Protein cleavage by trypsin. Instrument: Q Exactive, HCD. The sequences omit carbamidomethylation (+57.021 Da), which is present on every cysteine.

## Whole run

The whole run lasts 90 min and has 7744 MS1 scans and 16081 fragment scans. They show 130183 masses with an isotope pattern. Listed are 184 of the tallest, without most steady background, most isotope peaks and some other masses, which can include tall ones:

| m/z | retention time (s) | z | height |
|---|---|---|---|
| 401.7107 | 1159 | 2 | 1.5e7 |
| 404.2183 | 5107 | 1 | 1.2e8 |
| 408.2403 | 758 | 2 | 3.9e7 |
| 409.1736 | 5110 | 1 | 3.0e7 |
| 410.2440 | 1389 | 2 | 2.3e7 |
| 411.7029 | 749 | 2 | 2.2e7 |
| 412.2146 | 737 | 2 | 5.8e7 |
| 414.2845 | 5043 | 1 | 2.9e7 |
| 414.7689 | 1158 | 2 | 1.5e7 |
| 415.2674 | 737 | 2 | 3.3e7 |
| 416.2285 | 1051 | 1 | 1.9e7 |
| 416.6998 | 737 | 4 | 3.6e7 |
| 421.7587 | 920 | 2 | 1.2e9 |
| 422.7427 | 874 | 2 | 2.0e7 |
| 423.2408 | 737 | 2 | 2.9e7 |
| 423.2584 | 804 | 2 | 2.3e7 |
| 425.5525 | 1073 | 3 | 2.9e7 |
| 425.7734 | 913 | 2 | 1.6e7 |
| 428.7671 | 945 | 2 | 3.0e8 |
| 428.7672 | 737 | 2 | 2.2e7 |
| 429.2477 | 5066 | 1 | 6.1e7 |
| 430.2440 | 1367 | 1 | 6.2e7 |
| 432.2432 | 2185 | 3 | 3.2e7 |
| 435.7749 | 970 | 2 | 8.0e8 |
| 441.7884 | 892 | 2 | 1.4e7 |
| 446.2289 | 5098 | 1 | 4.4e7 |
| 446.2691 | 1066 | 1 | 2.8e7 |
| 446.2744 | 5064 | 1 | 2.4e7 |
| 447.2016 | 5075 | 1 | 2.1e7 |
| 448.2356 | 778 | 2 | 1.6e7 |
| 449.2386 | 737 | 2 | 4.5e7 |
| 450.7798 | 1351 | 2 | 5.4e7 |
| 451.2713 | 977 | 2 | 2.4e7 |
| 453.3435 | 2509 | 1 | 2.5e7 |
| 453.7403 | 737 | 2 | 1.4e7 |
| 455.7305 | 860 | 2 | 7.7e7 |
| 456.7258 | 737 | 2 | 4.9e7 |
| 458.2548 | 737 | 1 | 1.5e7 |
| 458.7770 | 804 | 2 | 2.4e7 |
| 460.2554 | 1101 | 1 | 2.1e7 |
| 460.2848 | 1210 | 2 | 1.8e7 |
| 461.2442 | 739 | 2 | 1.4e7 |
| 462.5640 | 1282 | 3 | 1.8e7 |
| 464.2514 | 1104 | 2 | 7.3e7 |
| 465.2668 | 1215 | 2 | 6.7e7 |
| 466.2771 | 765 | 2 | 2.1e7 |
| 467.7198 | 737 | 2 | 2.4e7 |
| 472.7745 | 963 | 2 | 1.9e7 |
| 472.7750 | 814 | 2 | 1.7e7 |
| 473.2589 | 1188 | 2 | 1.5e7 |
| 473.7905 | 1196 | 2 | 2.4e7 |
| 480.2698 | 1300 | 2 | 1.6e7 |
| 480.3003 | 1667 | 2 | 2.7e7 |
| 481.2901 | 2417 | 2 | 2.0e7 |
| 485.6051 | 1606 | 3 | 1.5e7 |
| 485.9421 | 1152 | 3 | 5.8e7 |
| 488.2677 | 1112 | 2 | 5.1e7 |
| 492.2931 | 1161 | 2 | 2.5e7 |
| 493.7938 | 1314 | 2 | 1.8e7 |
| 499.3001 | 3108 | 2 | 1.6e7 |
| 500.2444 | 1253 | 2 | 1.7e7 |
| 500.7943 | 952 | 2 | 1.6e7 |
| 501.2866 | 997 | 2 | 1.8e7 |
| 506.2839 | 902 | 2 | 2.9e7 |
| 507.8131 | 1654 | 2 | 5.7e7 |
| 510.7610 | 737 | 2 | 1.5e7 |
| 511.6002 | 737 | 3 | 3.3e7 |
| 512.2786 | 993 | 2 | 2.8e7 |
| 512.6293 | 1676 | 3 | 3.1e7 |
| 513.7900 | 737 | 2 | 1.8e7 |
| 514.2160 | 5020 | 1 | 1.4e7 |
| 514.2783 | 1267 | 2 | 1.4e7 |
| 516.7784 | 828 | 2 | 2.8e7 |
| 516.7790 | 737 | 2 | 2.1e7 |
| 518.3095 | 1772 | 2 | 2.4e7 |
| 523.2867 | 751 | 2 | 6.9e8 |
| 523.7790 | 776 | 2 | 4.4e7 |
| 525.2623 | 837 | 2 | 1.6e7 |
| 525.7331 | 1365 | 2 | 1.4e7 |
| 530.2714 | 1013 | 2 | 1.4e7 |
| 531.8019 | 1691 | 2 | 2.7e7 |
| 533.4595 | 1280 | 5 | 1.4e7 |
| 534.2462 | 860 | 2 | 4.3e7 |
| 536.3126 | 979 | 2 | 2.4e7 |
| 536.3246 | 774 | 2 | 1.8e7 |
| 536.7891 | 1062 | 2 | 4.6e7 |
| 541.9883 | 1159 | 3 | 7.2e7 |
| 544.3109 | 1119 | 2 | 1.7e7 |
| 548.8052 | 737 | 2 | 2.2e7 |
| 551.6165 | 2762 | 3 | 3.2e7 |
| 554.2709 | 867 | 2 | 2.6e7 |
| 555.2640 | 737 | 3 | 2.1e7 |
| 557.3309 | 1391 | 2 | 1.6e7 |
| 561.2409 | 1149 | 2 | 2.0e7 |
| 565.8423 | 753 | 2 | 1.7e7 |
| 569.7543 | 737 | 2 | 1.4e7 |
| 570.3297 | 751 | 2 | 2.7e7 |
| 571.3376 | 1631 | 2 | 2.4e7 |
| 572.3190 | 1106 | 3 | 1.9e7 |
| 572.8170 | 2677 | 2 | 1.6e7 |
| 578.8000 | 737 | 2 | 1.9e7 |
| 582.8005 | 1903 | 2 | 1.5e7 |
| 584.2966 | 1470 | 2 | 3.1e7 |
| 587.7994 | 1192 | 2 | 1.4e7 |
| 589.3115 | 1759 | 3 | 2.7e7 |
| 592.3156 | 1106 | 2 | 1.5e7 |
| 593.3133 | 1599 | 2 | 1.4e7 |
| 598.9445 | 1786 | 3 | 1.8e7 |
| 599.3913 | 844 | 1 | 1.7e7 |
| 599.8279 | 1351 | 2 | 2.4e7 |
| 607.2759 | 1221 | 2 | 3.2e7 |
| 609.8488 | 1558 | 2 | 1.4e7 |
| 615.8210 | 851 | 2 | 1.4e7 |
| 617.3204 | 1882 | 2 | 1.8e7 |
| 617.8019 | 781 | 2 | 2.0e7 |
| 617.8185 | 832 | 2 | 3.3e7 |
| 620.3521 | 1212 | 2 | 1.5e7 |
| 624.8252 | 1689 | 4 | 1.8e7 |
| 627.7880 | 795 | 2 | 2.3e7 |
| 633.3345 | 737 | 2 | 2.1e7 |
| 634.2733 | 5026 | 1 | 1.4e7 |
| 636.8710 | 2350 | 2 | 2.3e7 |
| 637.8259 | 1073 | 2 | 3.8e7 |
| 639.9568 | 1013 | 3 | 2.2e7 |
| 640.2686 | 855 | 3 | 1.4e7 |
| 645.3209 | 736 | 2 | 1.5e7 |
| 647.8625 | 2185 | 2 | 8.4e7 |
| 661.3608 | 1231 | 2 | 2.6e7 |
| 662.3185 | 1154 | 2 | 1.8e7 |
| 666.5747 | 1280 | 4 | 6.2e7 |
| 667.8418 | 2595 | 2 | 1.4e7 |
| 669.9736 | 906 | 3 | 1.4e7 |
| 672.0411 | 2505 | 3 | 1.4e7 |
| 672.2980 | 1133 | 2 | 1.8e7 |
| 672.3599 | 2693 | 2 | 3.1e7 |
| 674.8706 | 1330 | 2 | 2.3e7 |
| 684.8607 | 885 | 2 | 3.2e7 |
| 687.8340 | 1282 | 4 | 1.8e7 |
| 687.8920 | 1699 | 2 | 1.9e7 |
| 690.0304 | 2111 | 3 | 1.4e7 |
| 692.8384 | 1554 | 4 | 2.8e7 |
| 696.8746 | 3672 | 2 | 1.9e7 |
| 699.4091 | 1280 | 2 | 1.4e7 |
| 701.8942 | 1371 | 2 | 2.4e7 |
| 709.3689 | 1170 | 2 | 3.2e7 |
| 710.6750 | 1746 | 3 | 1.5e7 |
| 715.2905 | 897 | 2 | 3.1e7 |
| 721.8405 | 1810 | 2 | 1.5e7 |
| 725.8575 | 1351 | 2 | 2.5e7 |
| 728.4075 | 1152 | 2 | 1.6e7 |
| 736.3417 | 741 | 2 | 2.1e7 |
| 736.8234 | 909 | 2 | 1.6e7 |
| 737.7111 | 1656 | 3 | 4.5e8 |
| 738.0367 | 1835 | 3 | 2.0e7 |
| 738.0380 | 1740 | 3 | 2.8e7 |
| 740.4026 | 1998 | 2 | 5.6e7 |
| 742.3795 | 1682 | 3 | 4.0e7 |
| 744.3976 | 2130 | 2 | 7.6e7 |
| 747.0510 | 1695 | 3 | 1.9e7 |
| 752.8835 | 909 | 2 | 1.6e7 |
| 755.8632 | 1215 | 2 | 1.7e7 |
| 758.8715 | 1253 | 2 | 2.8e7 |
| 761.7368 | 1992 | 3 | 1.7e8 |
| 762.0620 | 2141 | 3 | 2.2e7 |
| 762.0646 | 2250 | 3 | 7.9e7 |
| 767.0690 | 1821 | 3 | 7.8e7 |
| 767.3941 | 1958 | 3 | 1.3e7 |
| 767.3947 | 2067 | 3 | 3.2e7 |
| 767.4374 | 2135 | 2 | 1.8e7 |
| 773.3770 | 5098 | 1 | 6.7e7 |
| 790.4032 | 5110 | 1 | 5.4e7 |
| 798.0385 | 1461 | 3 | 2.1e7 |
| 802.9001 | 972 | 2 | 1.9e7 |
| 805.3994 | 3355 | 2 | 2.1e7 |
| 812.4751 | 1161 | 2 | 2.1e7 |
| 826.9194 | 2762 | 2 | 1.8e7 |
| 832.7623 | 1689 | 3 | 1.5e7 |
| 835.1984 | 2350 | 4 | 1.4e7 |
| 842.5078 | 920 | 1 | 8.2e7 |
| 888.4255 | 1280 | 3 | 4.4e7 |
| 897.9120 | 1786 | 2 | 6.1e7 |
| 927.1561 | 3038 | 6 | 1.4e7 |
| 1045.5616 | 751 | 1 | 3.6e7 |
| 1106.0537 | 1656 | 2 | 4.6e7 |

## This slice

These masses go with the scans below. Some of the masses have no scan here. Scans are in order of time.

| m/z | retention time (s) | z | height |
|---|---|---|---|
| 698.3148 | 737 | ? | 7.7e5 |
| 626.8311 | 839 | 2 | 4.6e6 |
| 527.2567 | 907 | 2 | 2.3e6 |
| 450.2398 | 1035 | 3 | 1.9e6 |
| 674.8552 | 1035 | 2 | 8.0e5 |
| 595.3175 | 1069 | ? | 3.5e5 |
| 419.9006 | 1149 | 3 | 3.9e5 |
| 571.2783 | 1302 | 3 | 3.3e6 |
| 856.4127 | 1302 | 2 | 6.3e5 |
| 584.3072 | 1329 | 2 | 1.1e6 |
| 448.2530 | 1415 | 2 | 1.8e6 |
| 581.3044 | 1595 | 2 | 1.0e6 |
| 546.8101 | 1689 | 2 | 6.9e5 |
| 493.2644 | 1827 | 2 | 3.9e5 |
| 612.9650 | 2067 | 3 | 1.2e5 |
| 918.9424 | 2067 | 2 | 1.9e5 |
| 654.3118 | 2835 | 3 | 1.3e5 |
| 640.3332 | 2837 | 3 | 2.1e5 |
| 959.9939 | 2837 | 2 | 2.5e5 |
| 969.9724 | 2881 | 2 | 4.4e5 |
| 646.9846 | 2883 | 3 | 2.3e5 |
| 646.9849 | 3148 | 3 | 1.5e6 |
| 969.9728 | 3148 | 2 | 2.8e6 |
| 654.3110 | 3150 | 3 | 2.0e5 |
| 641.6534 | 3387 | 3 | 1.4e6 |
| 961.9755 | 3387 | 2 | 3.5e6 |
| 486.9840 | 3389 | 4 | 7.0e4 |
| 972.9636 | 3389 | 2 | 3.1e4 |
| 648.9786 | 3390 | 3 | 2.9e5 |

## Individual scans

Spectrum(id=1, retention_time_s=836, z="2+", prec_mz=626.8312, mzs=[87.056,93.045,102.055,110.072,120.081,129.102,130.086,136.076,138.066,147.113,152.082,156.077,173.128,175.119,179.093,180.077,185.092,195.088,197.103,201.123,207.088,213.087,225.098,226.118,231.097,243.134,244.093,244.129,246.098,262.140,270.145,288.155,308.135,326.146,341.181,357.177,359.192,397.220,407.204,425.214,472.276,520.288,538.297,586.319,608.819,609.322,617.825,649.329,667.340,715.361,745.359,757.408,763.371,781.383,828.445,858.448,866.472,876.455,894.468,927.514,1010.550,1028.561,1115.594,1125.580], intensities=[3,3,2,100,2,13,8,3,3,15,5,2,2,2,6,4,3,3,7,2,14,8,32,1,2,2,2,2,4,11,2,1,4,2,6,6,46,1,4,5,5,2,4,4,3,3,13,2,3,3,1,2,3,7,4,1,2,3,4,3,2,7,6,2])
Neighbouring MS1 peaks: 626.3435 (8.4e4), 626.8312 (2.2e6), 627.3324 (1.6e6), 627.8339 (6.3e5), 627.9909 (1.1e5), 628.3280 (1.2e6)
Rank 1: HSTVLENLPDK, 99%
Annotated peaks:
87.06 → Imm-N
102.06 → Imm-E
110.07 → Imm-H
129.10 → y1-H2O
130.09 → y1-NH3
147.11 → y1
173.13 → int TV-CO
185.09 → int PD-CO
197.10 → a2
201.12 → int TV
207.09 → b2-H2O
213.09 → int PD
225.10 → b2
243.13 → int LE
244.09 → int EN
244.13 → y2-H2O
262.14 → y2
270.15 → int STV-H2O
288.16 → int STV
308.14 → b3-H2O
326.15 → b3
341.18 → y3-H2O
357.18 → int LEN
359.19 → y3
397.22 → a4
407.20 → b4-H2O
425.21 → b4
472.28 → y4
520.29 → b5-H2O
538.30 → b5
586.32 → y5
617.83 → prec-H2O++
649.33 → b6-H2O
667.34 → b6
715.36 → y6
763.37 → b7-H2O
781.38 → b7
828.45 → y7
866.47 → a8
876.46 → b8-H2O
894.47 → b8
927.51 → y8
1010.55 → y9-H2O
1028.56 → y9
1115.59 → y10

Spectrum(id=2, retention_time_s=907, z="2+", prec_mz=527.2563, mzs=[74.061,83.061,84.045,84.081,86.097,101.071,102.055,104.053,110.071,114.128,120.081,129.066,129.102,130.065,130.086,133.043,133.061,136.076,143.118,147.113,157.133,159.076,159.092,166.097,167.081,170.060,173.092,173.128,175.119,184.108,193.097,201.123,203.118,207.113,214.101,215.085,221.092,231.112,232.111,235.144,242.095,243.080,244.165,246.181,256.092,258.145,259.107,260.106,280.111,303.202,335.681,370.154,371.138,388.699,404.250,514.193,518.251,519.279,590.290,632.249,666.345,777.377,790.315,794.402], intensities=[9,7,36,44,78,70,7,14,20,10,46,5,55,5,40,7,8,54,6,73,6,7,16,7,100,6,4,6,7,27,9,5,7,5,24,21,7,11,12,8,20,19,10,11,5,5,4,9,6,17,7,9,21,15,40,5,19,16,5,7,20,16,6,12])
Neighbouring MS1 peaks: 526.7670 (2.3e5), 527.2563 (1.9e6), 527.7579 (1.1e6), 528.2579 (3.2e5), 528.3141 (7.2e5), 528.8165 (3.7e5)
Rank 1: QMQFDTGVK, 99%
Annotated peaks:
74.06 → Imm-T
84.05 → Imm-Q-NH3
84.08 → Imm-K-NH3
101.07 → a1
104.05 → Imm-M
120.08 → Imm-F
129.10 → y1-H2O
130.09 → y1-NH3
147.11 → y1
159.08 → int TG
232.11 → a2
242.10 → b2-H2O
243.08 → b2-NH3
246.18 → y2
258.15 → int TGV
260.11 → b2
303.20 → y3
370.15 → b3-H2O
371.14 → b3-NH3
388.70 → y7-H2O++
404.25 → y4
518.25 → prec-H2O++
519.28 → y5
632.25 → b5-H2O
666.35 → y6
777.38 → y7-NH3
790.32 → b7-H2O
794.40 → y7

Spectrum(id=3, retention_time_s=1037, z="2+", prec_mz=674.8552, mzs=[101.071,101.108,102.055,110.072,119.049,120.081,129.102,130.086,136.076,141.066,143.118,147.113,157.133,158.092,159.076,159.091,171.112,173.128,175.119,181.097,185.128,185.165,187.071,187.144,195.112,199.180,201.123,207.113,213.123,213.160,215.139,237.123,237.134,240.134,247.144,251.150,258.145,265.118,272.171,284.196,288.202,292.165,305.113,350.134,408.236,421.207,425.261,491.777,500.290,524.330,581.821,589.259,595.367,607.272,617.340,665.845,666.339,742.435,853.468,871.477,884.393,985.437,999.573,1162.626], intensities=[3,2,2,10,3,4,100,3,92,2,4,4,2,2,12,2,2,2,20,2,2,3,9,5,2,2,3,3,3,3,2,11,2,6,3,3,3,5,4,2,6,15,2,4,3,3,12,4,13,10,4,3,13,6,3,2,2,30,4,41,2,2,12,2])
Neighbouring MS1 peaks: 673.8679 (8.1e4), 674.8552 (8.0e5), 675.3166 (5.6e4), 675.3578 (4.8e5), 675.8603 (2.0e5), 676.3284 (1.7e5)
Rank 1: DAYKEFAVHLR, 99%
Annotated peaks:
101.11 → Imm-K
102.06 → Imm-E
110.07 → Imm-H
120.08 → Imm-F
136.08 → Imm-Y
143.12 → int AV-CO
158.09 → y1-NH3
159.08 → a2
171.11 → int AV
175.12 → y1
187.07 → b2
237.13 → int VH
240.13 → int KE-H2O
251.15 → int HL
258.15 → int KE
288.20 → y2
292.17 → int YK
350.13 → b3
408.24 → y3-NH3
421.21 → int YKE
425.26 → y3
491.78 → y8-NH3++
500.29 → y8++
524.33 → y4
581.82 → y9++
589.26 → b5-H2O
595.37 → y5
607.27 → b5
617.34 → y10++
665.85 → prec-H2O++
666.34 → prec-NH3++
742.44 → y6
853.47 → y7-H2O
871.48 → y7
999.57 → y8
1162.63 → y9

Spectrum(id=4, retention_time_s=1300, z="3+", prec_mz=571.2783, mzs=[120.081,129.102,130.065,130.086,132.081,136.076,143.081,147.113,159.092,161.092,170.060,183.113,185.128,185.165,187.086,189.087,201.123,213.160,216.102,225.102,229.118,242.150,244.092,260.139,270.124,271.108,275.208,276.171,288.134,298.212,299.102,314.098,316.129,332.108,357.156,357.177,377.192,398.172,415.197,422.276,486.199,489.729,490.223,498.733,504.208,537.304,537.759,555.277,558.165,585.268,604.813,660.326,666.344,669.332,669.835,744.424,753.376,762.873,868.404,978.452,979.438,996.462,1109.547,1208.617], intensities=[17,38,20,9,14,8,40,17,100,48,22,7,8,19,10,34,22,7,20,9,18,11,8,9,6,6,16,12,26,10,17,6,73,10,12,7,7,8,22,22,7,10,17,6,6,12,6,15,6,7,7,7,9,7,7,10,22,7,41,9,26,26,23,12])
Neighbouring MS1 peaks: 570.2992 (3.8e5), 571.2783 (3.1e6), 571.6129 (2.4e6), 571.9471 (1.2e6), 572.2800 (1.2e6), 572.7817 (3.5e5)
Rank 1: STWEVIQDSEDFKK, 99%
Annotated peaks:
120.08 → Imm-F
129.10 → y1-H2O
130.09 → y1-NH3
147.11 → y1
159.09 → Imm-W
161.09 → a2
185.17 → int VI-CO
189.09 → b2
201.12 → int EV-CO
213.16 → int VI
229.12 → int EV
242.15 → int IQ
244.09 → int QD
260.14 → int TW-CO
270.12 → int TW-H2O
275.21 → y2
276.17 → int FK
288.13 → int TW
314.10 → int DSE-H2O
316.13 → int WE
332.11 → int DSE
357.16 → b3-H2O
357.18 → int IQD
377.19 → y6++
415.20 → int WEV
422.28 → y3
486.20 → b4-H2O
489.73 → y8-H2O++
490.22 → y8-NH3++
498.73 → y8++
504.21 → b4
537.30 → y4
555.28 → y9++
585.27 → b5-H2O
604.81 → y10++
660.33 → y11-H2O++
666.34 → y5
669.33 → y11++
669.84 → y11++ M+1
753.38 → y6
868.40 → y7
978.45 → y8-H2O
979.44 → y8-NH3
996.46 → y8
1109.55 → y9
1208.62 → y10

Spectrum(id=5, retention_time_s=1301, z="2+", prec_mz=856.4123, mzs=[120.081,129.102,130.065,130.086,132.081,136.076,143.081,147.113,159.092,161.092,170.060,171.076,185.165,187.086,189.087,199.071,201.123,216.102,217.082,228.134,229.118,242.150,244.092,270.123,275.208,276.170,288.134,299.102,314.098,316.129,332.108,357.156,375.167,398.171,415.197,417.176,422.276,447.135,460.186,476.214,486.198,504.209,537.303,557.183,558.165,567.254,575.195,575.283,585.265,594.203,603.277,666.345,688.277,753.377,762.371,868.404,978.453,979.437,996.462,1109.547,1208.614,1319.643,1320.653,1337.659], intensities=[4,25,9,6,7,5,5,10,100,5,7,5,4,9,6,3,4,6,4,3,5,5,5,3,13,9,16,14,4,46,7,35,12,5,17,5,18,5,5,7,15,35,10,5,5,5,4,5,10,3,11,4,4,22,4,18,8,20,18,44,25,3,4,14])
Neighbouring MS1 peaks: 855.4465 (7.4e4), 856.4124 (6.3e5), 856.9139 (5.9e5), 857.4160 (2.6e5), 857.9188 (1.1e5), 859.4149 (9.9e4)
Same neutral mass as scan 4, in a different charge state and at about the same time. Shared peaks include scan 4's y3, y4, y5, y6, y7, y8, y9 and y10.
Rank 1: STWEVIQDSEDFKK, 99%
Annotated peaks:
120.08 → Imm-F
129.10 → y1-H2O
130.09 → y1-NH3
147.11 → y1
159.09 → Imm-W
161.09 → a2
171.08 → b2-H2O
189.09 → b2
199.07 → int SE-H2O
201.12 → int EV-CO
217.08 → int SE
229.12 → int EV
242.15 → int IQ
244.09 → int QD
270.12 → int TW-H2O
275.21 → y2
276.17 → int FK
288.13 → int TW
314.10 → int DSE-H2O
316.13 → int WE
332.11 → int DSE
357.16 → b3-H2O
375.17 → b3
415.20 → int WEV
417.18 → int TWE
422.28 → y3
447.14 → int DSED
476.21 → a4
486.20 → b4-H2O
504.21 → b4
537.30 → y4
575.28 → a5
585.27 → b5-H2O
603.28 → b5
666.35 → y5
753.38 → y6
762.37 → y12++
868.40 → y7
978.45 → y8-H2O
979.44 → y8-NH3
996.46 → y8
1109.55 → y9
1208.61 → y10
1319.64 → y11-H2O
1320.65 → y11-H2O M+1
1337.66 → y11

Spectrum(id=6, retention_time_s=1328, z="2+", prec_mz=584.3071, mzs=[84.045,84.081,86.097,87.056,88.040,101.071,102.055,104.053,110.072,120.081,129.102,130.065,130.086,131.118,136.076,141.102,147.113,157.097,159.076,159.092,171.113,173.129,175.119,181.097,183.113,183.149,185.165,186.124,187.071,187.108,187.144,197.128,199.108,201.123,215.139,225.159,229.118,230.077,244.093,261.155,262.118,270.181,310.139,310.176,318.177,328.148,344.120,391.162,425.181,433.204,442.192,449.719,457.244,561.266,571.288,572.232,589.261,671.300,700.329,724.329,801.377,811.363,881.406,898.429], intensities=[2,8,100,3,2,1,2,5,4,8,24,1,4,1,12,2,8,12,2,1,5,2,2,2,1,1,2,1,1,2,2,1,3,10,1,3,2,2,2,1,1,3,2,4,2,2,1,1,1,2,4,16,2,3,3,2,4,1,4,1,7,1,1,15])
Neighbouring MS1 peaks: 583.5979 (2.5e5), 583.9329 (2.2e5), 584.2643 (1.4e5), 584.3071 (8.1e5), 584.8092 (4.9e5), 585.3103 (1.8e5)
Rank 1: GVIPTENFYK, 99%
Annotated peaks:
84.05 → Imm-E-H2O
84.08 → Imm-K-NH3
86.10 → Imm-L/I
87.06 → Imm-N
102.06 → Imm-E
120.08 → Imm-F
129.10 → a2
130.09 → y1-NH3
136.08 → Imm-Y
147.11 → y1
157.10 → b2
171.11 → int PT-CO
181.10 → int PT-H2O
199.11 → int PT
244.09 → int EN
262.12 → int NF
270.18 → b3
310.14 → int PTE-H2O
310.18 → y2
328.15 → int PTE
391.16 → int ENF
425.18 → int NFY
442.19 → int PTEN
449.72 → y7++
457.24 → y3
571.29 → y4
589.26 → int PTENF
700.33 → y5
801.38 → y6
881.41 → y7-NH3
898.43 → y7

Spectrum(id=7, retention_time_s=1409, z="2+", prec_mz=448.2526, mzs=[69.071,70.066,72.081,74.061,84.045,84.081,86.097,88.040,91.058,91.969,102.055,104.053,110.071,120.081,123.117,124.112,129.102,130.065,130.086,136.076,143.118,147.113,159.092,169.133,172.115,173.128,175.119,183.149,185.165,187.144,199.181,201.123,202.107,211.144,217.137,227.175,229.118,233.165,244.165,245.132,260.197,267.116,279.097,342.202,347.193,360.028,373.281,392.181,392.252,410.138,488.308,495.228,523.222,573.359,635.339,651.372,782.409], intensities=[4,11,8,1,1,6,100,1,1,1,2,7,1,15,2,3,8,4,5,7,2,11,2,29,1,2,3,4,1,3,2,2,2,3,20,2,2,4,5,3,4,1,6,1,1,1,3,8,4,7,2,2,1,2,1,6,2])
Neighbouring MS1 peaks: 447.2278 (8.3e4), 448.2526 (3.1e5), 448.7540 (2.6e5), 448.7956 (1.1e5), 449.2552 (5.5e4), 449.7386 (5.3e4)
Rank 1: IMYDLLK, 50% or IMYDLIK, 50%
The I/L forms fit the peaks equally well.
Annotated peaks (first sequence):
84.08 → Imm-K-NH3
86.10 → Imm-L/I
88.04 → Imm-D
104.05 → Imm-M
129.10 → y1-H2O
130.09 → y1-NH3
136.08 → Imm-Y
147.11 → y1
199.18 → int LL-CO
201.12 → int DL-CO
217.14 → a2
227.18 → int LL
229.12 → int DL
245.13 → b2
260.20 → y2
279.10 → int YD
342.20 → int DLL
373.28 → y3
392.18 → int YDL
410.14 → int MYD
488.31 → y4
495.23 → a4
523.22 → b4
651.37 → y5
782.41 → y6

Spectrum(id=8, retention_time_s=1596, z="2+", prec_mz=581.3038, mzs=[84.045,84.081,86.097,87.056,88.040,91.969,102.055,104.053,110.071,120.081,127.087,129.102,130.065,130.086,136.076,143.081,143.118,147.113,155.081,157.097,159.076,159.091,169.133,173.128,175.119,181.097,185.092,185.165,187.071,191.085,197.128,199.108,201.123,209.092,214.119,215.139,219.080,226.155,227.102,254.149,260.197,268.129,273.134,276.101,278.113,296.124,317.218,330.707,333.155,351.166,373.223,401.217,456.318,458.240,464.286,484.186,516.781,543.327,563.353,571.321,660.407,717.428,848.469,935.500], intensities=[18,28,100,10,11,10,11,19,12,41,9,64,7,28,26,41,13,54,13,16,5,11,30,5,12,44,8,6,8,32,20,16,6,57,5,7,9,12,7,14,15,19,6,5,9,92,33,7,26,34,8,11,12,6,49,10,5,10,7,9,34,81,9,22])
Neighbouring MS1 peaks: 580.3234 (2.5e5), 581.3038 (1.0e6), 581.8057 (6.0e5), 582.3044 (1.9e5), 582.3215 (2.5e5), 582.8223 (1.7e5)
Rank 1: EPSMGPVFGIK, 99%
Annotated peaks:
84.05 → Imm-E-H2O
84.08 → Imm-K-NH3
86.10 → Imm-L/I
102.06 → a1
104.05 → Imm-M
120.08 → Imm-F
127.09 → int GP-CO
129.10 → y1-H2O
130.09 → y1-NH3
147.11 → y1
155.08 → int GP
157.10 → int PS-CO
169.13 → int PV-CO
185.09 → int PS
191.09 → int SM-CO
197.13 → int PV
199.11 → a2
209.09 → b2-H2O
219.08 → int SM
227.10 → b2
254.15 → int GPV
260.20 → y2
276.10 → int SMG
296.12 → b3-H2O
317.22 → y3
330.71 → y6++
401.22 → int GPVF
464.29 → y4
484.19 → b5-H2O
516.78 → y10++
563.35 → y5
660.41 → y6
717.43 → y7
848.47 → y8
935.50 → y9

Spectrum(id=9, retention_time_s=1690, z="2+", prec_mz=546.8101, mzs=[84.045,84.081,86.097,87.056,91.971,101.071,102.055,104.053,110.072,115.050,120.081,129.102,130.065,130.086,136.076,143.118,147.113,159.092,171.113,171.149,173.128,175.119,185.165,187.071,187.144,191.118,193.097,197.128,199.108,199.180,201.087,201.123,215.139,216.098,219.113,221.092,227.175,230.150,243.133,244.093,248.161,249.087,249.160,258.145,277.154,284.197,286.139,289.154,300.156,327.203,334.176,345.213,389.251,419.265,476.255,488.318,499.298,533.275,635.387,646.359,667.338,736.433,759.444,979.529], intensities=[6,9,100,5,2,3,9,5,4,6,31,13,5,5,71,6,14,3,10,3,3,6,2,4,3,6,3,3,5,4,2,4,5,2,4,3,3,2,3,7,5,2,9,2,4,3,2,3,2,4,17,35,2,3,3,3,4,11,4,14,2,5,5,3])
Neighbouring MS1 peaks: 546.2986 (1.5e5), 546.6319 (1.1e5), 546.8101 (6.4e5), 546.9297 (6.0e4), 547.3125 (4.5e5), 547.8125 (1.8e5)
Rank 1: IGYLLGMPTK, 99%
Annotated peaks:
84.08 → Imm-K-NH3
86.10 → Imm-L/I
104.05 → Imm-M
129.10 → y1-H2O
130.09 → y1-NH3
136.08 → Imm-Y
143.12 → a2
147.11 → y1
171.11 → b2
193.10 → int GY-CO
199.11 → int PT
199.18 → int LL-CO
221.09 → int GY
227.18 → int LL
230.15 → y2-H2O
248.16 → y2
249.16 → int YL-CO
277.15 → int YL
284.20 → int LLG
327.20 → y3-H2O
334.18 → b3
345.21 → y3
476.26 → y4
533.28 → y5
646.36 → y6
759.44 → y7
979.53 → y9

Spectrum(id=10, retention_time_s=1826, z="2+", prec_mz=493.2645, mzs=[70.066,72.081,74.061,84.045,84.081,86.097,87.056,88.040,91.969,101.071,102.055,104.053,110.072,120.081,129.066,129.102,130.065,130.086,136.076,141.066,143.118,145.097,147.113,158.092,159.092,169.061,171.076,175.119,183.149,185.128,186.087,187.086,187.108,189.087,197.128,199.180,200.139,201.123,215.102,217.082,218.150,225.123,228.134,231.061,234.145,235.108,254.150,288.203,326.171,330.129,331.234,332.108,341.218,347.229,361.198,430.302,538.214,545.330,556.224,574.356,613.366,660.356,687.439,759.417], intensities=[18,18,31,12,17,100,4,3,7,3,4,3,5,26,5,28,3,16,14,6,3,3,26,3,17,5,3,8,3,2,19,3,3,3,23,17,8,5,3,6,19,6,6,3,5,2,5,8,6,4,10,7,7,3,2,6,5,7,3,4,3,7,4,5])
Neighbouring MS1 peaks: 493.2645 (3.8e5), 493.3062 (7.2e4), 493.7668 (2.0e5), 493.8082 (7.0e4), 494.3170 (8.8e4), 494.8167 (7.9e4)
Rank 1: [-17.0265]-QLTDDVLAK, 99%
Annotated peaks:
72.08 → Imm-V
74.06 → Imm-T
84.05 → a1
84.08 → Imm-K-NH3
86.10 → Imm-L/I
88.04 → Imm-D
101.07 → Imm-Q
129.10 → y1-H2O
130.09 → y1-NH3
147.11 → y1
185.13 → int LA
187.11 → int DV-CO
189.09 → int TD-CO
197.13 → a2
200.14 → y2-H2O
201.12 → y2-NH3
215.10 → int DV
217.08 → int TD
218.15 → y2
225.12 → b2
231.06 → int DD
326.17 → b3
330.13 → int DDV
331.23 → y3
332.11 → int TDD
430.30 → y4
538.21 → b5-H2O
545.33 → y5
556.22 → b5
660.36 → y6

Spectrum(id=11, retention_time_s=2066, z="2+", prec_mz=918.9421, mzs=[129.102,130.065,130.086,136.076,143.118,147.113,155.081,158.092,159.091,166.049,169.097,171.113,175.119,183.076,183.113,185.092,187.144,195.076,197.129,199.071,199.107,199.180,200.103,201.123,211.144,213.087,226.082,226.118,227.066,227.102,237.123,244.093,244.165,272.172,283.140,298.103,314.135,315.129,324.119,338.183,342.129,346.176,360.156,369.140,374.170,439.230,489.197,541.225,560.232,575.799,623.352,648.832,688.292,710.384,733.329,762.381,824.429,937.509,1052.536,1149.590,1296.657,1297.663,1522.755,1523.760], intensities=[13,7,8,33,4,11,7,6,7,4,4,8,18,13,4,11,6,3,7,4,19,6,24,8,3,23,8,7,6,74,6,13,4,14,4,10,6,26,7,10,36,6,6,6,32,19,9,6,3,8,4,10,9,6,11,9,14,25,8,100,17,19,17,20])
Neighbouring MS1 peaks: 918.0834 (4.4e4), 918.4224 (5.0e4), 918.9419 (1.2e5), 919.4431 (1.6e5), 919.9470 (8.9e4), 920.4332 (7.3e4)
Rank 1: AQDPEFPDLNSAITYR, 99%
Annotated peaks:
136.08 → Imm-Y
158.09 → y1-NH3
175.12 → y1
183.08 → b2-NH3
185.09 → int DP-CO
199.11 → int PE-CO
200.10 → b2
213.09 → int DP
227.10 → int PE
244.09 → int QD
298.10 → b3-NH3
315.13 → b3
324.12 → int DPE-H2O
338.18 → y2
342.13 → int DPE
360.16 → int FPD
374.17 → int PEF
439.23 → y3
489.20 → int DPEF
541.23 → b5
623.35 → y5
648.83 → y11++
688.29 → b6
710.38 → y6
824.43 → y7
937.51 → y8
1052.54 → y9
1149.59 → y10
1296.66 → y11
1297.66 → y11 M+1
1522.76 → y13
1523.76 → y13 M+1

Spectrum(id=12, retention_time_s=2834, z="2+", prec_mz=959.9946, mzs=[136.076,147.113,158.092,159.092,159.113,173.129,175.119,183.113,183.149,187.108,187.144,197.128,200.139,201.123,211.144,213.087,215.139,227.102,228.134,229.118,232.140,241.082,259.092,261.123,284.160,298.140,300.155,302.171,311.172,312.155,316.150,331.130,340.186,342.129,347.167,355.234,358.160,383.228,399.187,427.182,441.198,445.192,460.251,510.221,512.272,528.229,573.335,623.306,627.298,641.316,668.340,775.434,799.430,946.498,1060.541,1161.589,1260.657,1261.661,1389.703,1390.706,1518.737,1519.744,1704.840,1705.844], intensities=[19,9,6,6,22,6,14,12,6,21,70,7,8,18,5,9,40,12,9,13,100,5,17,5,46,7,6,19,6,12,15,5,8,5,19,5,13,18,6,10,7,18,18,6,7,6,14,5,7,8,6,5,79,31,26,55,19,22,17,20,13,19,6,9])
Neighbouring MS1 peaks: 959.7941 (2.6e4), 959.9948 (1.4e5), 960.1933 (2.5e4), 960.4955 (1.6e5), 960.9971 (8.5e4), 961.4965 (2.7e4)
Rank 1: TISVEEVTNFPEILDGR, 99%
Annotated peaks:
158.09 → y1-NH3
159.11 → int SV-CO
173.13 → int IS-CO
175.12 → y1
183.11 → int IS-H2O
187.11 → int SV
187.14 → a2
197.13 → b2-H2O
201.12 → int IS
215.14 → b2
227.10 → int PE
229.12 → int VE
232.14 → y2
241.08 → int EE-H2O
259.09 → int EE
284.16 → b3-H2O
298.14 → int SVE-H2O
302.17 → b3
316.15 → int SVE
340.19 → int PEI
347.17 → y3
358.16 → int VEE
383.23 → b4-H2O
445.19 → int SVEE
460.25 → y4
512.27 → b5-H2O
573.34 → y5
641.32 → b6-H2O
799.43 → y7
946.50 → y8
1060.54 → y9
1161.59 → y10
1260.66 → y11
1261.66 → y11 M+1
1389.70 → y12
1390.71 → y12 M+1
1518.74 → y13
1519.74 → y13 M+1
1704.84 → y15
1705.84 → y15 M+1

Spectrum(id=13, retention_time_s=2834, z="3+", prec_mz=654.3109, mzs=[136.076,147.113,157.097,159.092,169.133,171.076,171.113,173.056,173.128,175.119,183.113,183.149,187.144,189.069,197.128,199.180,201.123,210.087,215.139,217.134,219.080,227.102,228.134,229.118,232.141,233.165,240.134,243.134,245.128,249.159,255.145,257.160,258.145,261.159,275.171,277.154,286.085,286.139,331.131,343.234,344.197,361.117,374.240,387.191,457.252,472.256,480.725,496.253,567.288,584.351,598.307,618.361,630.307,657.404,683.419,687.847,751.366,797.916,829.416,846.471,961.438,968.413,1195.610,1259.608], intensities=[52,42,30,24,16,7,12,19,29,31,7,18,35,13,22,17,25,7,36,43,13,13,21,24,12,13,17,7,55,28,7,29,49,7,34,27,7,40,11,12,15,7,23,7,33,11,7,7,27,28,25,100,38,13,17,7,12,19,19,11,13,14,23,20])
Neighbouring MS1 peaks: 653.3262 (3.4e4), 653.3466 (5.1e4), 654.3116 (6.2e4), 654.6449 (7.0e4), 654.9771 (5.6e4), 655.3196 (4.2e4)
Rank 1: none found

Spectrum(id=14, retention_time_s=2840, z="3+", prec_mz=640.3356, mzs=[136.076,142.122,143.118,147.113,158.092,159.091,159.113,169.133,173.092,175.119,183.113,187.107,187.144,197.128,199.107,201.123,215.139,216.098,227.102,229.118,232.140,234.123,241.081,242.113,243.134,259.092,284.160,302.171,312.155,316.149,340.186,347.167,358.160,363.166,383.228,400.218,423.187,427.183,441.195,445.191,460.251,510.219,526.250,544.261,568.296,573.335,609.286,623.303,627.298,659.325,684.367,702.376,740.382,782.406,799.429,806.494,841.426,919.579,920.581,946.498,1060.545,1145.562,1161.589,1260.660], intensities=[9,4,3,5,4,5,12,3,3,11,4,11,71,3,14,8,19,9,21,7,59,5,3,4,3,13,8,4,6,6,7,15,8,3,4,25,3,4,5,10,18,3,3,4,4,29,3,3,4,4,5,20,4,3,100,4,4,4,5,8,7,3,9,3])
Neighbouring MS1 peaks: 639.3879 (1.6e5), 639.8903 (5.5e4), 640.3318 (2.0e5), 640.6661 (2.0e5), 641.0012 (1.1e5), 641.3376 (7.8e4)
The same neutral mass as scan 12, in a different charge state and at about the same time. Shared peaks include scan 12's y3, y4, y5, y7, y8, y9, y10 and y11.
Rank 1: TISVEEVTNFPEILDGR, 90%
Annotated peaks:
158.09 → y1-NH3
159.11 → int SV-CO
175.12 → y1
183.11 → int IS-H2O
187.11 → int SV
187.14 → a2
197.13 → b2-H2O
199.11 → int PE-CO
201.12 → int IS
215.14 → b2
216.10 → int TN
227.10 → int PE
229.12 → int VE
232.14 → y2
241.08 → int EE-H2O
243.13 → int EI
259.09 → int EE
284.16 → b3-H2O
302.17 → b3
316.15 → int SVE
340.19 → int PEI
347.17 → y3
358.16 → int VEE
363.17 → int TNF
383.23 → b4-H2O
400.22 → y7++
445.19 → int SVEE
460.25 → y4
568.30 → int PEILD
573.34 → y5
659.33 → b6
684.37 → y6-H2O
702.38 → y6
740.38 → b7-H2O
782.41 → y7-NH3
799.43 → y7
841.43 → b8-H2O
946.50 → y8
1060.55 → y9
1161.59 → y10
1260.66 → y11

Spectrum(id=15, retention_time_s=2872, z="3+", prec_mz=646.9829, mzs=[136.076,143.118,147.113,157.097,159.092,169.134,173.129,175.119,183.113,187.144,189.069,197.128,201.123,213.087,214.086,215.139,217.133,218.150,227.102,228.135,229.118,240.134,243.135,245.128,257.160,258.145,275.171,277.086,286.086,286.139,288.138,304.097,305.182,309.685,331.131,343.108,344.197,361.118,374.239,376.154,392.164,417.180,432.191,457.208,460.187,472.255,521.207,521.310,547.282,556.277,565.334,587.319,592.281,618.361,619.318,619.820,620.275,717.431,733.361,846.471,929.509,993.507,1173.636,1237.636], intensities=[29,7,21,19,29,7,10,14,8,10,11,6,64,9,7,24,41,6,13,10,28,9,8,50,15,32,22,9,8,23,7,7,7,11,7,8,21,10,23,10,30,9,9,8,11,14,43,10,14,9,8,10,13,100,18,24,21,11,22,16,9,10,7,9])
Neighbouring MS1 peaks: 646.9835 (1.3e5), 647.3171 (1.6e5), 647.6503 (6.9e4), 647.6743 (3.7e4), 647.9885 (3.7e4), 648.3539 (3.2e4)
Rank 1: GDMGVEIPFM[+15.9949]EVPFVQK, 99%
Annotated peaks:
147.11 → y1
257.16 → y2-H2O
258.15 → y2-NH3
275.17 → y2
286.09 → b3-H2O
286.14 → int GVE
288.14 → int MGV
304.10 → b3
309.69 → y5++
343.11 → b4-H2O
344.20 → int VPF
361.12 → b4
374.24 → y3
376.15 → int M[+15.9949]EV
392.16 → int PFM[+15.9949]
417.18 → int MGVE
432.19 → a5
460.19 → b5
472.26 → int PFVQ
521.21 → int PFM[+15.9949]E
521.31 → y4
587.32 → y10-CH4SO++
618.36 → y5
619.32 → y10++
619.82 → y10++ M+1
620.28 → int PFM[+15.9949]EV
717.43 → y6
846.47 → y7
929.51 → y8-CH4SO
993.51 → y8
1173.64 → y10-CH4SO
1237.64 → y10

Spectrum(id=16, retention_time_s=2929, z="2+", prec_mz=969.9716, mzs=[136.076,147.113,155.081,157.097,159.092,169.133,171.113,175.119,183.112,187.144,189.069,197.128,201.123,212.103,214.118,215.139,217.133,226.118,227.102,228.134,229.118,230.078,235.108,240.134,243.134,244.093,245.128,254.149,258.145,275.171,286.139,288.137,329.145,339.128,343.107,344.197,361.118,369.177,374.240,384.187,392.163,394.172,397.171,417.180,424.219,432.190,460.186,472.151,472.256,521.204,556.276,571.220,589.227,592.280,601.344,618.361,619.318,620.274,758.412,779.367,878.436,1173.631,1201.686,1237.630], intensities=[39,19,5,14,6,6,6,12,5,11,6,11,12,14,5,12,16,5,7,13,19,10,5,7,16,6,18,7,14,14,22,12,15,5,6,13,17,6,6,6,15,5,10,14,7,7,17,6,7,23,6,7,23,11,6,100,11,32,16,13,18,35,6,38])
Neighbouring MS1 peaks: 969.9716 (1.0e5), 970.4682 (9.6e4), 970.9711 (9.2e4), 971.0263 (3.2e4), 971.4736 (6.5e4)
The same neutral mass as scan 15, in a different charge state. Recurring here: scan 15's b4, b5, y1, y2, y3, y5, y10 and y10++.
Rank 1: GDMGVEIPFM[+15.9949]EVPFVQK, 98%
Annotated peaks:
147.11 → y1
258.15 → y2-NH3
275.17 → y2
286.14 → int GVE
288.14 → int MGV
343.11 → b4-H2O
344.20 → int VPF
361.12 → b4
374.24 → y3
392.16 → int PFM[+15.9949]
417.18 → int MGVE
432.19 → a5
460.19 → b5
472.26 → int PFVQ
521.20 → int PFM[+15.9949]E
571.22 → b6-H2O
589.23 → b6
618.36 → y5
619.32 → y10++
620.27 → int PFM[+15.9949]EV
1173.63 → y10-CH4SO
1237.63 → y10

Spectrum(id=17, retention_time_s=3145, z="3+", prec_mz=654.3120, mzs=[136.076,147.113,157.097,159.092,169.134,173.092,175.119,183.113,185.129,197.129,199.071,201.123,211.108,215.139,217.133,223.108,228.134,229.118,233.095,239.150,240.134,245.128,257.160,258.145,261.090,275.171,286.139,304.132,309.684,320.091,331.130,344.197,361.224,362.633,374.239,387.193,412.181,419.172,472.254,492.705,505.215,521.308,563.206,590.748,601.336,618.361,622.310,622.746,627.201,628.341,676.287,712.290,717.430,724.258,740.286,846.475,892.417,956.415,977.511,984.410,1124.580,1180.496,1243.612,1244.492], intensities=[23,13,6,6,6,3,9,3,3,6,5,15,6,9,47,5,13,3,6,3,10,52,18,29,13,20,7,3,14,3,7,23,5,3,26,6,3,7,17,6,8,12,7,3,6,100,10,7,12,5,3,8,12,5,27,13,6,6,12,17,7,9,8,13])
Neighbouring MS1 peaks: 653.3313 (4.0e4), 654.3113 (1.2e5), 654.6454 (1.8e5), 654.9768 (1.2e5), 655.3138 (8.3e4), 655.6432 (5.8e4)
Against scan 16, the neutral mass is about 21.99 Da heavier. The peaks in common include scan 16's y1, y2, y3 and y5.
Rank 1: GDM[+15.9949]GVEIPFMEVPFVQK plus a sodium ion in place of a proton (+21.982 Da), site not determined, 90%
Annotated peaks:
147.11 → y1
157.10 → int GV
169.13 → int VP-CO
197.13 → int VP
201.12 → int EV-CO
211.11 → int EV-H2O
217.13 → int PF-CO
228.13 → int VQ
229.12 → int EV
233.10 → int ME-CO
245.13 → int PF
257.16 → y2-H2O
258.15 → y2-NH3
261.09 → int ME
275.17 → y2
304.13 → int M[+15.9949]GV
309.68 → y5++
320.09 → b3
344.20 → int VPF
374.24 → y3
412.18 → b5-CH4SO
472.25 → int PFVQ
521.31 → y4
563.21 → b6-CH4SO
601.34 → y5-NH3
618.36 → y5
627.20 → b6
676.29 → b7-CH4SO
712.29 → a7
717.43 → y6
740.29 → b7
846.48 → y7
956.42 → a9
977.51 → y8
984.41 → b9
1124.58 → y9
1180.50 → b11-CH4SO
1244.49 → b11

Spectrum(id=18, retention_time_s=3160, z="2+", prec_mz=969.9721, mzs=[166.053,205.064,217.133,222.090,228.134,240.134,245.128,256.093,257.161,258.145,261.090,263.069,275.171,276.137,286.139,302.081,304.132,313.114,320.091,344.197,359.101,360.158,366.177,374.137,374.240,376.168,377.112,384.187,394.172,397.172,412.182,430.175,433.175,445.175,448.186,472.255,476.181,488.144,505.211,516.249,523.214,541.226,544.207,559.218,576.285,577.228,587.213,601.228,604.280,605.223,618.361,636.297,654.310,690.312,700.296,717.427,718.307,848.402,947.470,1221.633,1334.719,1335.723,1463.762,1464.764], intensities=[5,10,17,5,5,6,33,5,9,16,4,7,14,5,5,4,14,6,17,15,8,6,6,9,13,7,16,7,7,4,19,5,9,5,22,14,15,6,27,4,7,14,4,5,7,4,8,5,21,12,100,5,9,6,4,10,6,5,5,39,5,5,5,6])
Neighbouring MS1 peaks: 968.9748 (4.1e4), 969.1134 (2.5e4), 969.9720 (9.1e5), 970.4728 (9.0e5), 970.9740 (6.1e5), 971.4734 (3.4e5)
The same precursor as scan 16, but 4 min later. A modification may sit on another residue here, which would move the fragments between the two sites. Recurring here: scan 16's y2, y3 and y5.
Rank 1: GDM[+15.9949]GVEIPFMEVPFVQK, 99%
Annotated peaks:
205.06 → int M[+15.9949]G
217.13 → int PF-CO
228.13 → int VQ
245.13 → int PF
256.09 → b3-CH4SO
257.16 → y2-H2O
258.15 → y2-NH3
261.09 → int ME
263.07 → int DM[+15.9949]
275.17 → y2
286.14 → int GVE
302.08 → b3-H2O
304.13 → int M[+15.9949]GV
313.11 → b4-CH4SO
320.09 → b3
344.20 → int VPF
359.10 → b4-H2O
360.16 → int MEV
374.24 → y3
376.17 → int PFM
377.11 → b4
412.18 → b5-CH4SO
433.18 → int M[+15.9949]GVE
448.19 → a5
472.26 → int PFVQ
476.18 → b5
505.21 → int PFME
541.23 → b6-CH4SO
577.23 → a6
587.21 → b6-H2O
604.28 → int PFMEV
605.22 → b6
618.36 → y5
654.31 → b7-CH4SO
690.31 → a7
700.30 → b7-H2O
717.43 → y6
718.31 → b7
1221.63 → y10
1334.72 → y11
1335.72 → y11 M+1
1463.76 → y12
1464.76 → y12 M+1

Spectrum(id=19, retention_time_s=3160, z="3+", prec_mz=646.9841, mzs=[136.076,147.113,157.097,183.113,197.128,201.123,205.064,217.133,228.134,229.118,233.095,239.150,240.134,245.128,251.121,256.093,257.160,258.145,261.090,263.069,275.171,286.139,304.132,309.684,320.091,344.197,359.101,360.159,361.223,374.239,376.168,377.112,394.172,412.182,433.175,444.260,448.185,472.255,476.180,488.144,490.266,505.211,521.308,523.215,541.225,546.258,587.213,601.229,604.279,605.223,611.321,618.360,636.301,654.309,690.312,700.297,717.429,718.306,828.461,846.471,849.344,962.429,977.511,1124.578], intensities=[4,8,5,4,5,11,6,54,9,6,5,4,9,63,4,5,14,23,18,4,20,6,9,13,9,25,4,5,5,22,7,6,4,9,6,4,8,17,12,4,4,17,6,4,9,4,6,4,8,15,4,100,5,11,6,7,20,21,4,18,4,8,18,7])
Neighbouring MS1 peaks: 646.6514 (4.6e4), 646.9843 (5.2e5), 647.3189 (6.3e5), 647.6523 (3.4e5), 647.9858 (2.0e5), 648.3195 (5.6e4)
Same neutral mass as scan 18, in a different charge state and at about the same time. Shared peaks include scan 18's b4, b5, b6, b7, y2, y3, y5 and y6.
Rank 1: GDM[+15.9949]GVEIPFMEVPFVQK, 99%
Annotated peaks:
147.11 → y1
157.10 → int GV
197.13 → int VP
201.12 → int VE-CO
205.06 → int M[+15.9949]G
217.13 → int PF-CO
228.13 → int VQ
229.12 → int VE
233.10 → int ME-CO
245.13 → int PF
256.09 → b3-CH4SO
257.16 → y2-H2O
258.15 → y2-NH3
261.09 → int ME
263.07 → int DM[+15.9949]
275.17 → y2
286.14 → int GVE
304.13 → int M[+15.9949]GV
309.68 → y5++
320.09 → b3
344.20 → int VPF
359.10 → b4-H2O
360.16 → int MEV
374.24 → y3
376.17 → int PFM
377.11 → b4
412.18 → b5-CH4SO
433.18 → int M[+15.9949]GVE
448.19 → a5
472.26 → int PFVQ
476.18 → b5
505.21 → int PFME
521.31 → y4
541.23 → b6-CH4SO
587.21 → b6-H2O
604.28 → int PFMEV
605.22 → b6
611.32 → y10++
618.36 → y5
654.31 → b7-CH4SO
690.31 → a7
700.30 → b7-H2O
717.43 → y6
718.31 → b7
828.46 → y7-H2O
846.47 → y7
962.43 → b9
977.51 → y8
1124.58 → y9

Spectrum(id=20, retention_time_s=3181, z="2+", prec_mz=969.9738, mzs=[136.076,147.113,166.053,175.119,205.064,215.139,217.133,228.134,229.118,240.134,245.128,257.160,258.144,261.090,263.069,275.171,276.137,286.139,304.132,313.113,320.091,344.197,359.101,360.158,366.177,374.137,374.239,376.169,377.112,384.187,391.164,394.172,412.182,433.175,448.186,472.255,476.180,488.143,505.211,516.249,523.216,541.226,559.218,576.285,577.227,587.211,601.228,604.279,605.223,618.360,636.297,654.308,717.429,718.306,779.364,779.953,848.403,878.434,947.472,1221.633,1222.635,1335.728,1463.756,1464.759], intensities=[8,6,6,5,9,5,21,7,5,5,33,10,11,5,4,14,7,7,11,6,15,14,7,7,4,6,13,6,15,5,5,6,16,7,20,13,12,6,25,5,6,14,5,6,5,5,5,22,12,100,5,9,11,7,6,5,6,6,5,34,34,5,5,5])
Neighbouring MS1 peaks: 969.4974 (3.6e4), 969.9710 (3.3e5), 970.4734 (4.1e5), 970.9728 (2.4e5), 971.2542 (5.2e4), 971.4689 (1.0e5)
Same neutral mass as scan 19, in a different charge state and at about the same time. The peaks in common include that scan's b5, b6, b7, y1, y2, y3, y5 and y6.
Rank 1: GDM[+15.9949]GVEIPFMEVPFVQK, 99%
Annotated peaks:
147.11 → y1
257.16 → y2-H2O
258.14 → y2-NH3
275.17 → y2
286.14 → int GVE
304.13 → int M[+15.9949]GV
313.11 → b4-CH4SO
320.09 → b3
344.20 → int VPF
359.10 → b4-H2O
360.16 → int MEV
374.24 → y3
376.17 → int PFM
377.11 → b4
412.18 → b5-CH4SO
433.18 → int M[+15.9949]GVE
448.19 → a5
472.26 → int PFVQ
476.18 → b5
505.21 → int PFME
541.23 → b6-CH4SO
577.23 → a6
587.21 → b6-H2O
604.28 → int PFMEV
605.22 → b6
618.36 → y5
654.31 → b7-CH4SO
717.43 → y6
718.31 → b7
1221.63 → y10
1222.64 → y10 M+1
1463.76 → y12
1464.76 → y12 M+1

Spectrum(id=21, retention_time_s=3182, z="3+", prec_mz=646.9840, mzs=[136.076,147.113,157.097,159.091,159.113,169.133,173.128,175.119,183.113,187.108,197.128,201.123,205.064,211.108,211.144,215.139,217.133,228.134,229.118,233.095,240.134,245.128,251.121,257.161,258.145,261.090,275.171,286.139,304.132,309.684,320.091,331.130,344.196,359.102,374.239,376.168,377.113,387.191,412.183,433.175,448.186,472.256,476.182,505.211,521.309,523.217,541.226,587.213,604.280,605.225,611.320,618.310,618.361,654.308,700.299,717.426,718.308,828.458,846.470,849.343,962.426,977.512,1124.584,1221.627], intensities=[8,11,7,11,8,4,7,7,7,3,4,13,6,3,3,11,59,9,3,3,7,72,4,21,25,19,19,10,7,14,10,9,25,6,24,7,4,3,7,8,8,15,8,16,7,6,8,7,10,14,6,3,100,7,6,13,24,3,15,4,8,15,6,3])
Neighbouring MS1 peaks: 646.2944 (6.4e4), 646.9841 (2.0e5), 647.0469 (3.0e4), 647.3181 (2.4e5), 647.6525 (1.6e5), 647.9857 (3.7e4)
Same precursor as scan 19 and at about the same time. The peaks in common include scan 19's y4, y5, y5++, y6, y7, y8, y9 and y10++.
Rank 1: GDM[+15.9949]GVEIPFMEVPFVQK, 99%
Annotated peaks:
147.11 → y1
157.10 → int GV
169.13 → int VP-CO
197.13 → int VP
201.12 → int VE-CO
205.06 → int M[+15.9949]G
211.11 → int VE-H2O
211.14 → int IP
217.13 → int PF-CO
228.13 → int VQ
229.12 → int VE
233.10 → int ME-CO
245.13 → int PF
257.16 → y2-H2O
258.15 → y2-NH3
261.09 → int ME
275.17 → y2
286.14 → int GVE
304.13 → int M[+15.9949]GV
309.68 → y5++
320.09 → b3
344.20 → int VPF
359.10 → b4-H2O
374.24 → y3
376.17 → int PFM
377.11 → b4
412.18 → b5-CH4SO
433.18 → int M[+15.9949]GVE
448.19 → a5
472.26 → int PFVQ
476.18 → b5
505.21 → int PFME
521.31 → y4
541.23 → b6-CH4SO
587.21 → b6-H2O
604.28 → int PFMEV
605.23 → b6
611.32 → y10++
618.36 → y5
654.31 → b7-CH4SO
700.30 → b7-H2O
717.43 → y6
718.31 → b7
828.46 → y7-H2O
846.47 → y7
962.43 → b9
977.51 → y8
1124.58 → y9
1221.63 → y10

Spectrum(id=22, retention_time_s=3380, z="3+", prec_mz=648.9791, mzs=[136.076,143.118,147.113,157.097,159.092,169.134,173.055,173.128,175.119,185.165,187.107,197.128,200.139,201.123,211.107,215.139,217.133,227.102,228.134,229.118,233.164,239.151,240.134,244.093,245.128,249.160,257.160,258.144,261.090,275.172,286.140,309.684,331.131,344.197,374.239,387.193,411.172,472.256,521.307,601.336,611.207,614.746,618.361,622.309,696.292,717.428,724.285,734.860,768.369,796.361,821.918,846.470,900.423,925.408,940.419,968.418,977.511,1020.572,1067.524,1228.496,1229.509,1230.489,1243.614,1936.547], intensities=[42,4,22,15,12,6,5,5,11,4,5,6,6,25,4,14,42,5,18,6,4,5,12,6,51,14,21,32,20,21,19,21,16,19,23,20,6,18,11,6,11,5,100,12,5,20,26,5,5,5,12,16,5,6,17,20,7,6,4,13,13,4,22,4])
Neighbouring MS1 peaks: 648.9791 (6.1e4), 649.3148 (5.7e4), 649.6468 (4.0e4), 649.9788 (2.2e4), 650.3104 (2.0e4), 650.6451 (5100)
Relative to scan 17, the neutral mass is about 16.00 Da lighter. Recurring here: scan 17's y2, y3, y4, y5, y5++, y6, y7 and y8. Moved by the same mass: scan 17's b6 to 611.21, b9 to 968.42, b11 to 1228.50.
Rank 1: GDMGVEIPFMEVPFVQK with a sodium ion in place of a proton (+21.982 Da); the site is not settled, 90%
Annotated peaks:
147.11 → y1
173.06 → b2
257.16 → y2-H2O
258.14 → y2-NH3
275.17 → y2
309.68 → y5++
344.20 → int VPF
374.24 → y3
472.26 → int PFVQ
521.31 → y4
601.34 → y5-NH3
611.21 → b6
618.36 → y5
717.43 → y6
734.86 → y12-NH3++
846.47 → y7
940.42 → a9
968.42 → b9
977.51 → y8
1228.50 → b11
1229.51 → b11 M+1

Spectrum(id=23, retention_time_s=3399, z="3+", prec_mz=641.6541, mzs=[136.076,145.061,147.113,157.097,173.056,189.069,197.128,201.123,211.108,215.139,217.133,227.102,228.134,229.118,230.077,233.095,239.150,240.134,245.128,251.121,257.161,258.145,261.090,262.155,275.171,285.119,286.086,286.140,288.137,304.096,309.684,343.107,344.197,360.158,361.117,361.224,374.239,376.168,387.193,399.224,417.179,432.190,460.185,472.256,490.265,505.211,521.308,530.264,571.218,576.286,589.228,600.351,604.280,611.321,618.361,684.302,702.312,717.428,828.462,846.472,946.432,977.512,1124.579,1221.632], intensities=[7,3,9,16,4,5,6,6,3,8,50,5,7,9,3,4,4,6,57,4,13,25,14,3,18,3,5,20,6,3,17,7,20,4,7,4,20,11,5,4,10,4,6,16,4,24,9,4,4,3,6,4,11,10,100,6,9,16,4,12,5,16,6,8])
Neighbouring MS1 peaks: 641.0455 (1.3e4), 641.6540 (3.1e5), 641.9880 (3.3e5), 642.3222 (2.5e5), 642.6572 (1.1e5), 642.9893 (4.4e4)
Compared with scan 15, this peptide measures about 15.99 Da lighter. The peaks in common include scan 15's y1, y2, y3, y4, y5, y5++, y6 and y7. Moved by the same mass, divided by the ion's charge: that scan's y8 to 977.51, y10 to 1221.63, y10++ to 611.32.
Rank 1: GDMGVEIPFMEVPFVQK, 99%
Annotated peaks:
145.06 → a2
147.11 → y1
157.10 → int GV
173.06 → b2
189.07 → int MG
197.13 → int VP
201.12 → int VE-CO
211.11 → int VE-H2O
217.13 → int PF-CO
228.13 → int VQ
229.12 → int VE
233.10 → int ME-CO
245.13 → int PF
257.16 → y2-H2O
258.15 → y2-NH3
261.09 → int ME
275.17 → y2
286.09 → b3-H2O
286.14 → int GVE
288.14 → int MGV
304.10 → b3
309.68 → y5++
343.11 → b4-H2O
344.20 → int VPF
360.16 → int MEV
361.12 → b4
374.24 → y3
376.17 → int PFM
399.22 → int GVEI
417.18 → int MGVE
432.19 → a5
460.19 → b5
472.26 → int PFVQ
505.21 → int PFME
521.31 → y4
571.22 → b6-H2O
589.23 → b6
604.28 → int PFMEV
611.32 → y10++
618.36 → y5
684.30 → b7-H2O
702.31 → b7
717.43 → y6
828.46 → y7-H2O
846.47 → y7
946.43 → b9
977.51 → y8
1124.58 → y9
1221.63 → y10

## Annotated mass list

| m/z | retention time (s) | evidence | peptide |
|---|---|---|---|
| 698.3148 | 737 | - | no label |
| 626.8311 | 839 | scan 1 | HSTVLENLPDK |
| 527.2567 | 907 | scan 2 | QMQFDTGVK |
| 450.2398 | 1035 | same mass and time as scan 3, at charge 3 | DAYKEFAVHLR |
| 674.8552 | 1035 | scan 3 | DAYKEFAVHLR |
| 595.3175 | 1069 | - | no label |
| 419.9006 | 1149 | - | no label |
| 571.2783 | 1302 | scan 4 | STWEVIQDSEDFKK |
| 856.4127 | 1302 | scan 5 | STWEVIQDSEDFKK |
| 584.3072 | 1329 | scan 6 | GVIPTENFYK |
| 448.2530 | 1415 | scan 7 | IMYDLLK (I or L uncertain) |
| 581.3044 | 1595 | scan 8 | EPSMGPVFGIK |
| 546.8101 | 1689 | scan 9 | IGYLLGMPTK |
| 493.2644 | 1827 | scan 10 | [-17.0265]-QLTDDVLAK |
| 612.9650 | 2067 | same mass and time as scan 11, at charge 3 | AQDPEFPDLNSAITYR |
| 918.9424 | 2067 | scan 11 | AQDPEFPDLNSAITYR |
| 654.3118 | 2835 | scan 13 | no label |
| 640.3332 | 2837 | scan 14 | TISVEEVTNFPEILDGR |
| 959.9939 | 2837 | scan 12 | TISVEEVTNFPEILDGR |
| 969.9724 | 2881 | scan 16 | GDMGVEIPFM[+15.9949]EVPFVQK |
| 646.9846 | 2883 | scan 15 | GDMGVEIPFM[+15.9949]EVPFVQK |
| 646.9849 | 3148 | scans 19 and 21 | GDM[+15.9949]GVEIPFMEVPFVQK |
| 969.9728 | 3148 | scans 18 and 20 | GDM[+15.9949]GVEIPFMEVPFVQK |
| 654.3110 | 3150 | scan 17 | GDM[+15.9949]GVEIPFMEVPFVQK, carrying a sodium ion in place of a proton (+21.982 Da) at an undetermined site |
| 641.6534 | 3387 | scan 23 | GDMGVEIPFMEVPFVQK |
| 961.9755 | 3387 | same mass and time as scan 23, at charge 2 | GDMGVEIPFMEVPFVQK |
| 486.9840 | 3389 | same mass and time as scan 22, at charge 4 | GDMGVEIPFMEVPFVQK and a sodium ion in place of a proton (+21.982 Da), position not fixed by the fragments |
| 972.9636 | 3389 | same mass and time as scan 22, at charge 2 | GDMGVEIPFMEVPFVQK plus a sodium ion in place of a proton (+21.982 Da), site not determined |
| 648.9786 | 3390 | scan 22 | GDMGVEIPFMEVPFVQK with a sodium ion in place of a proton (+21.982 Da); the site is not settled |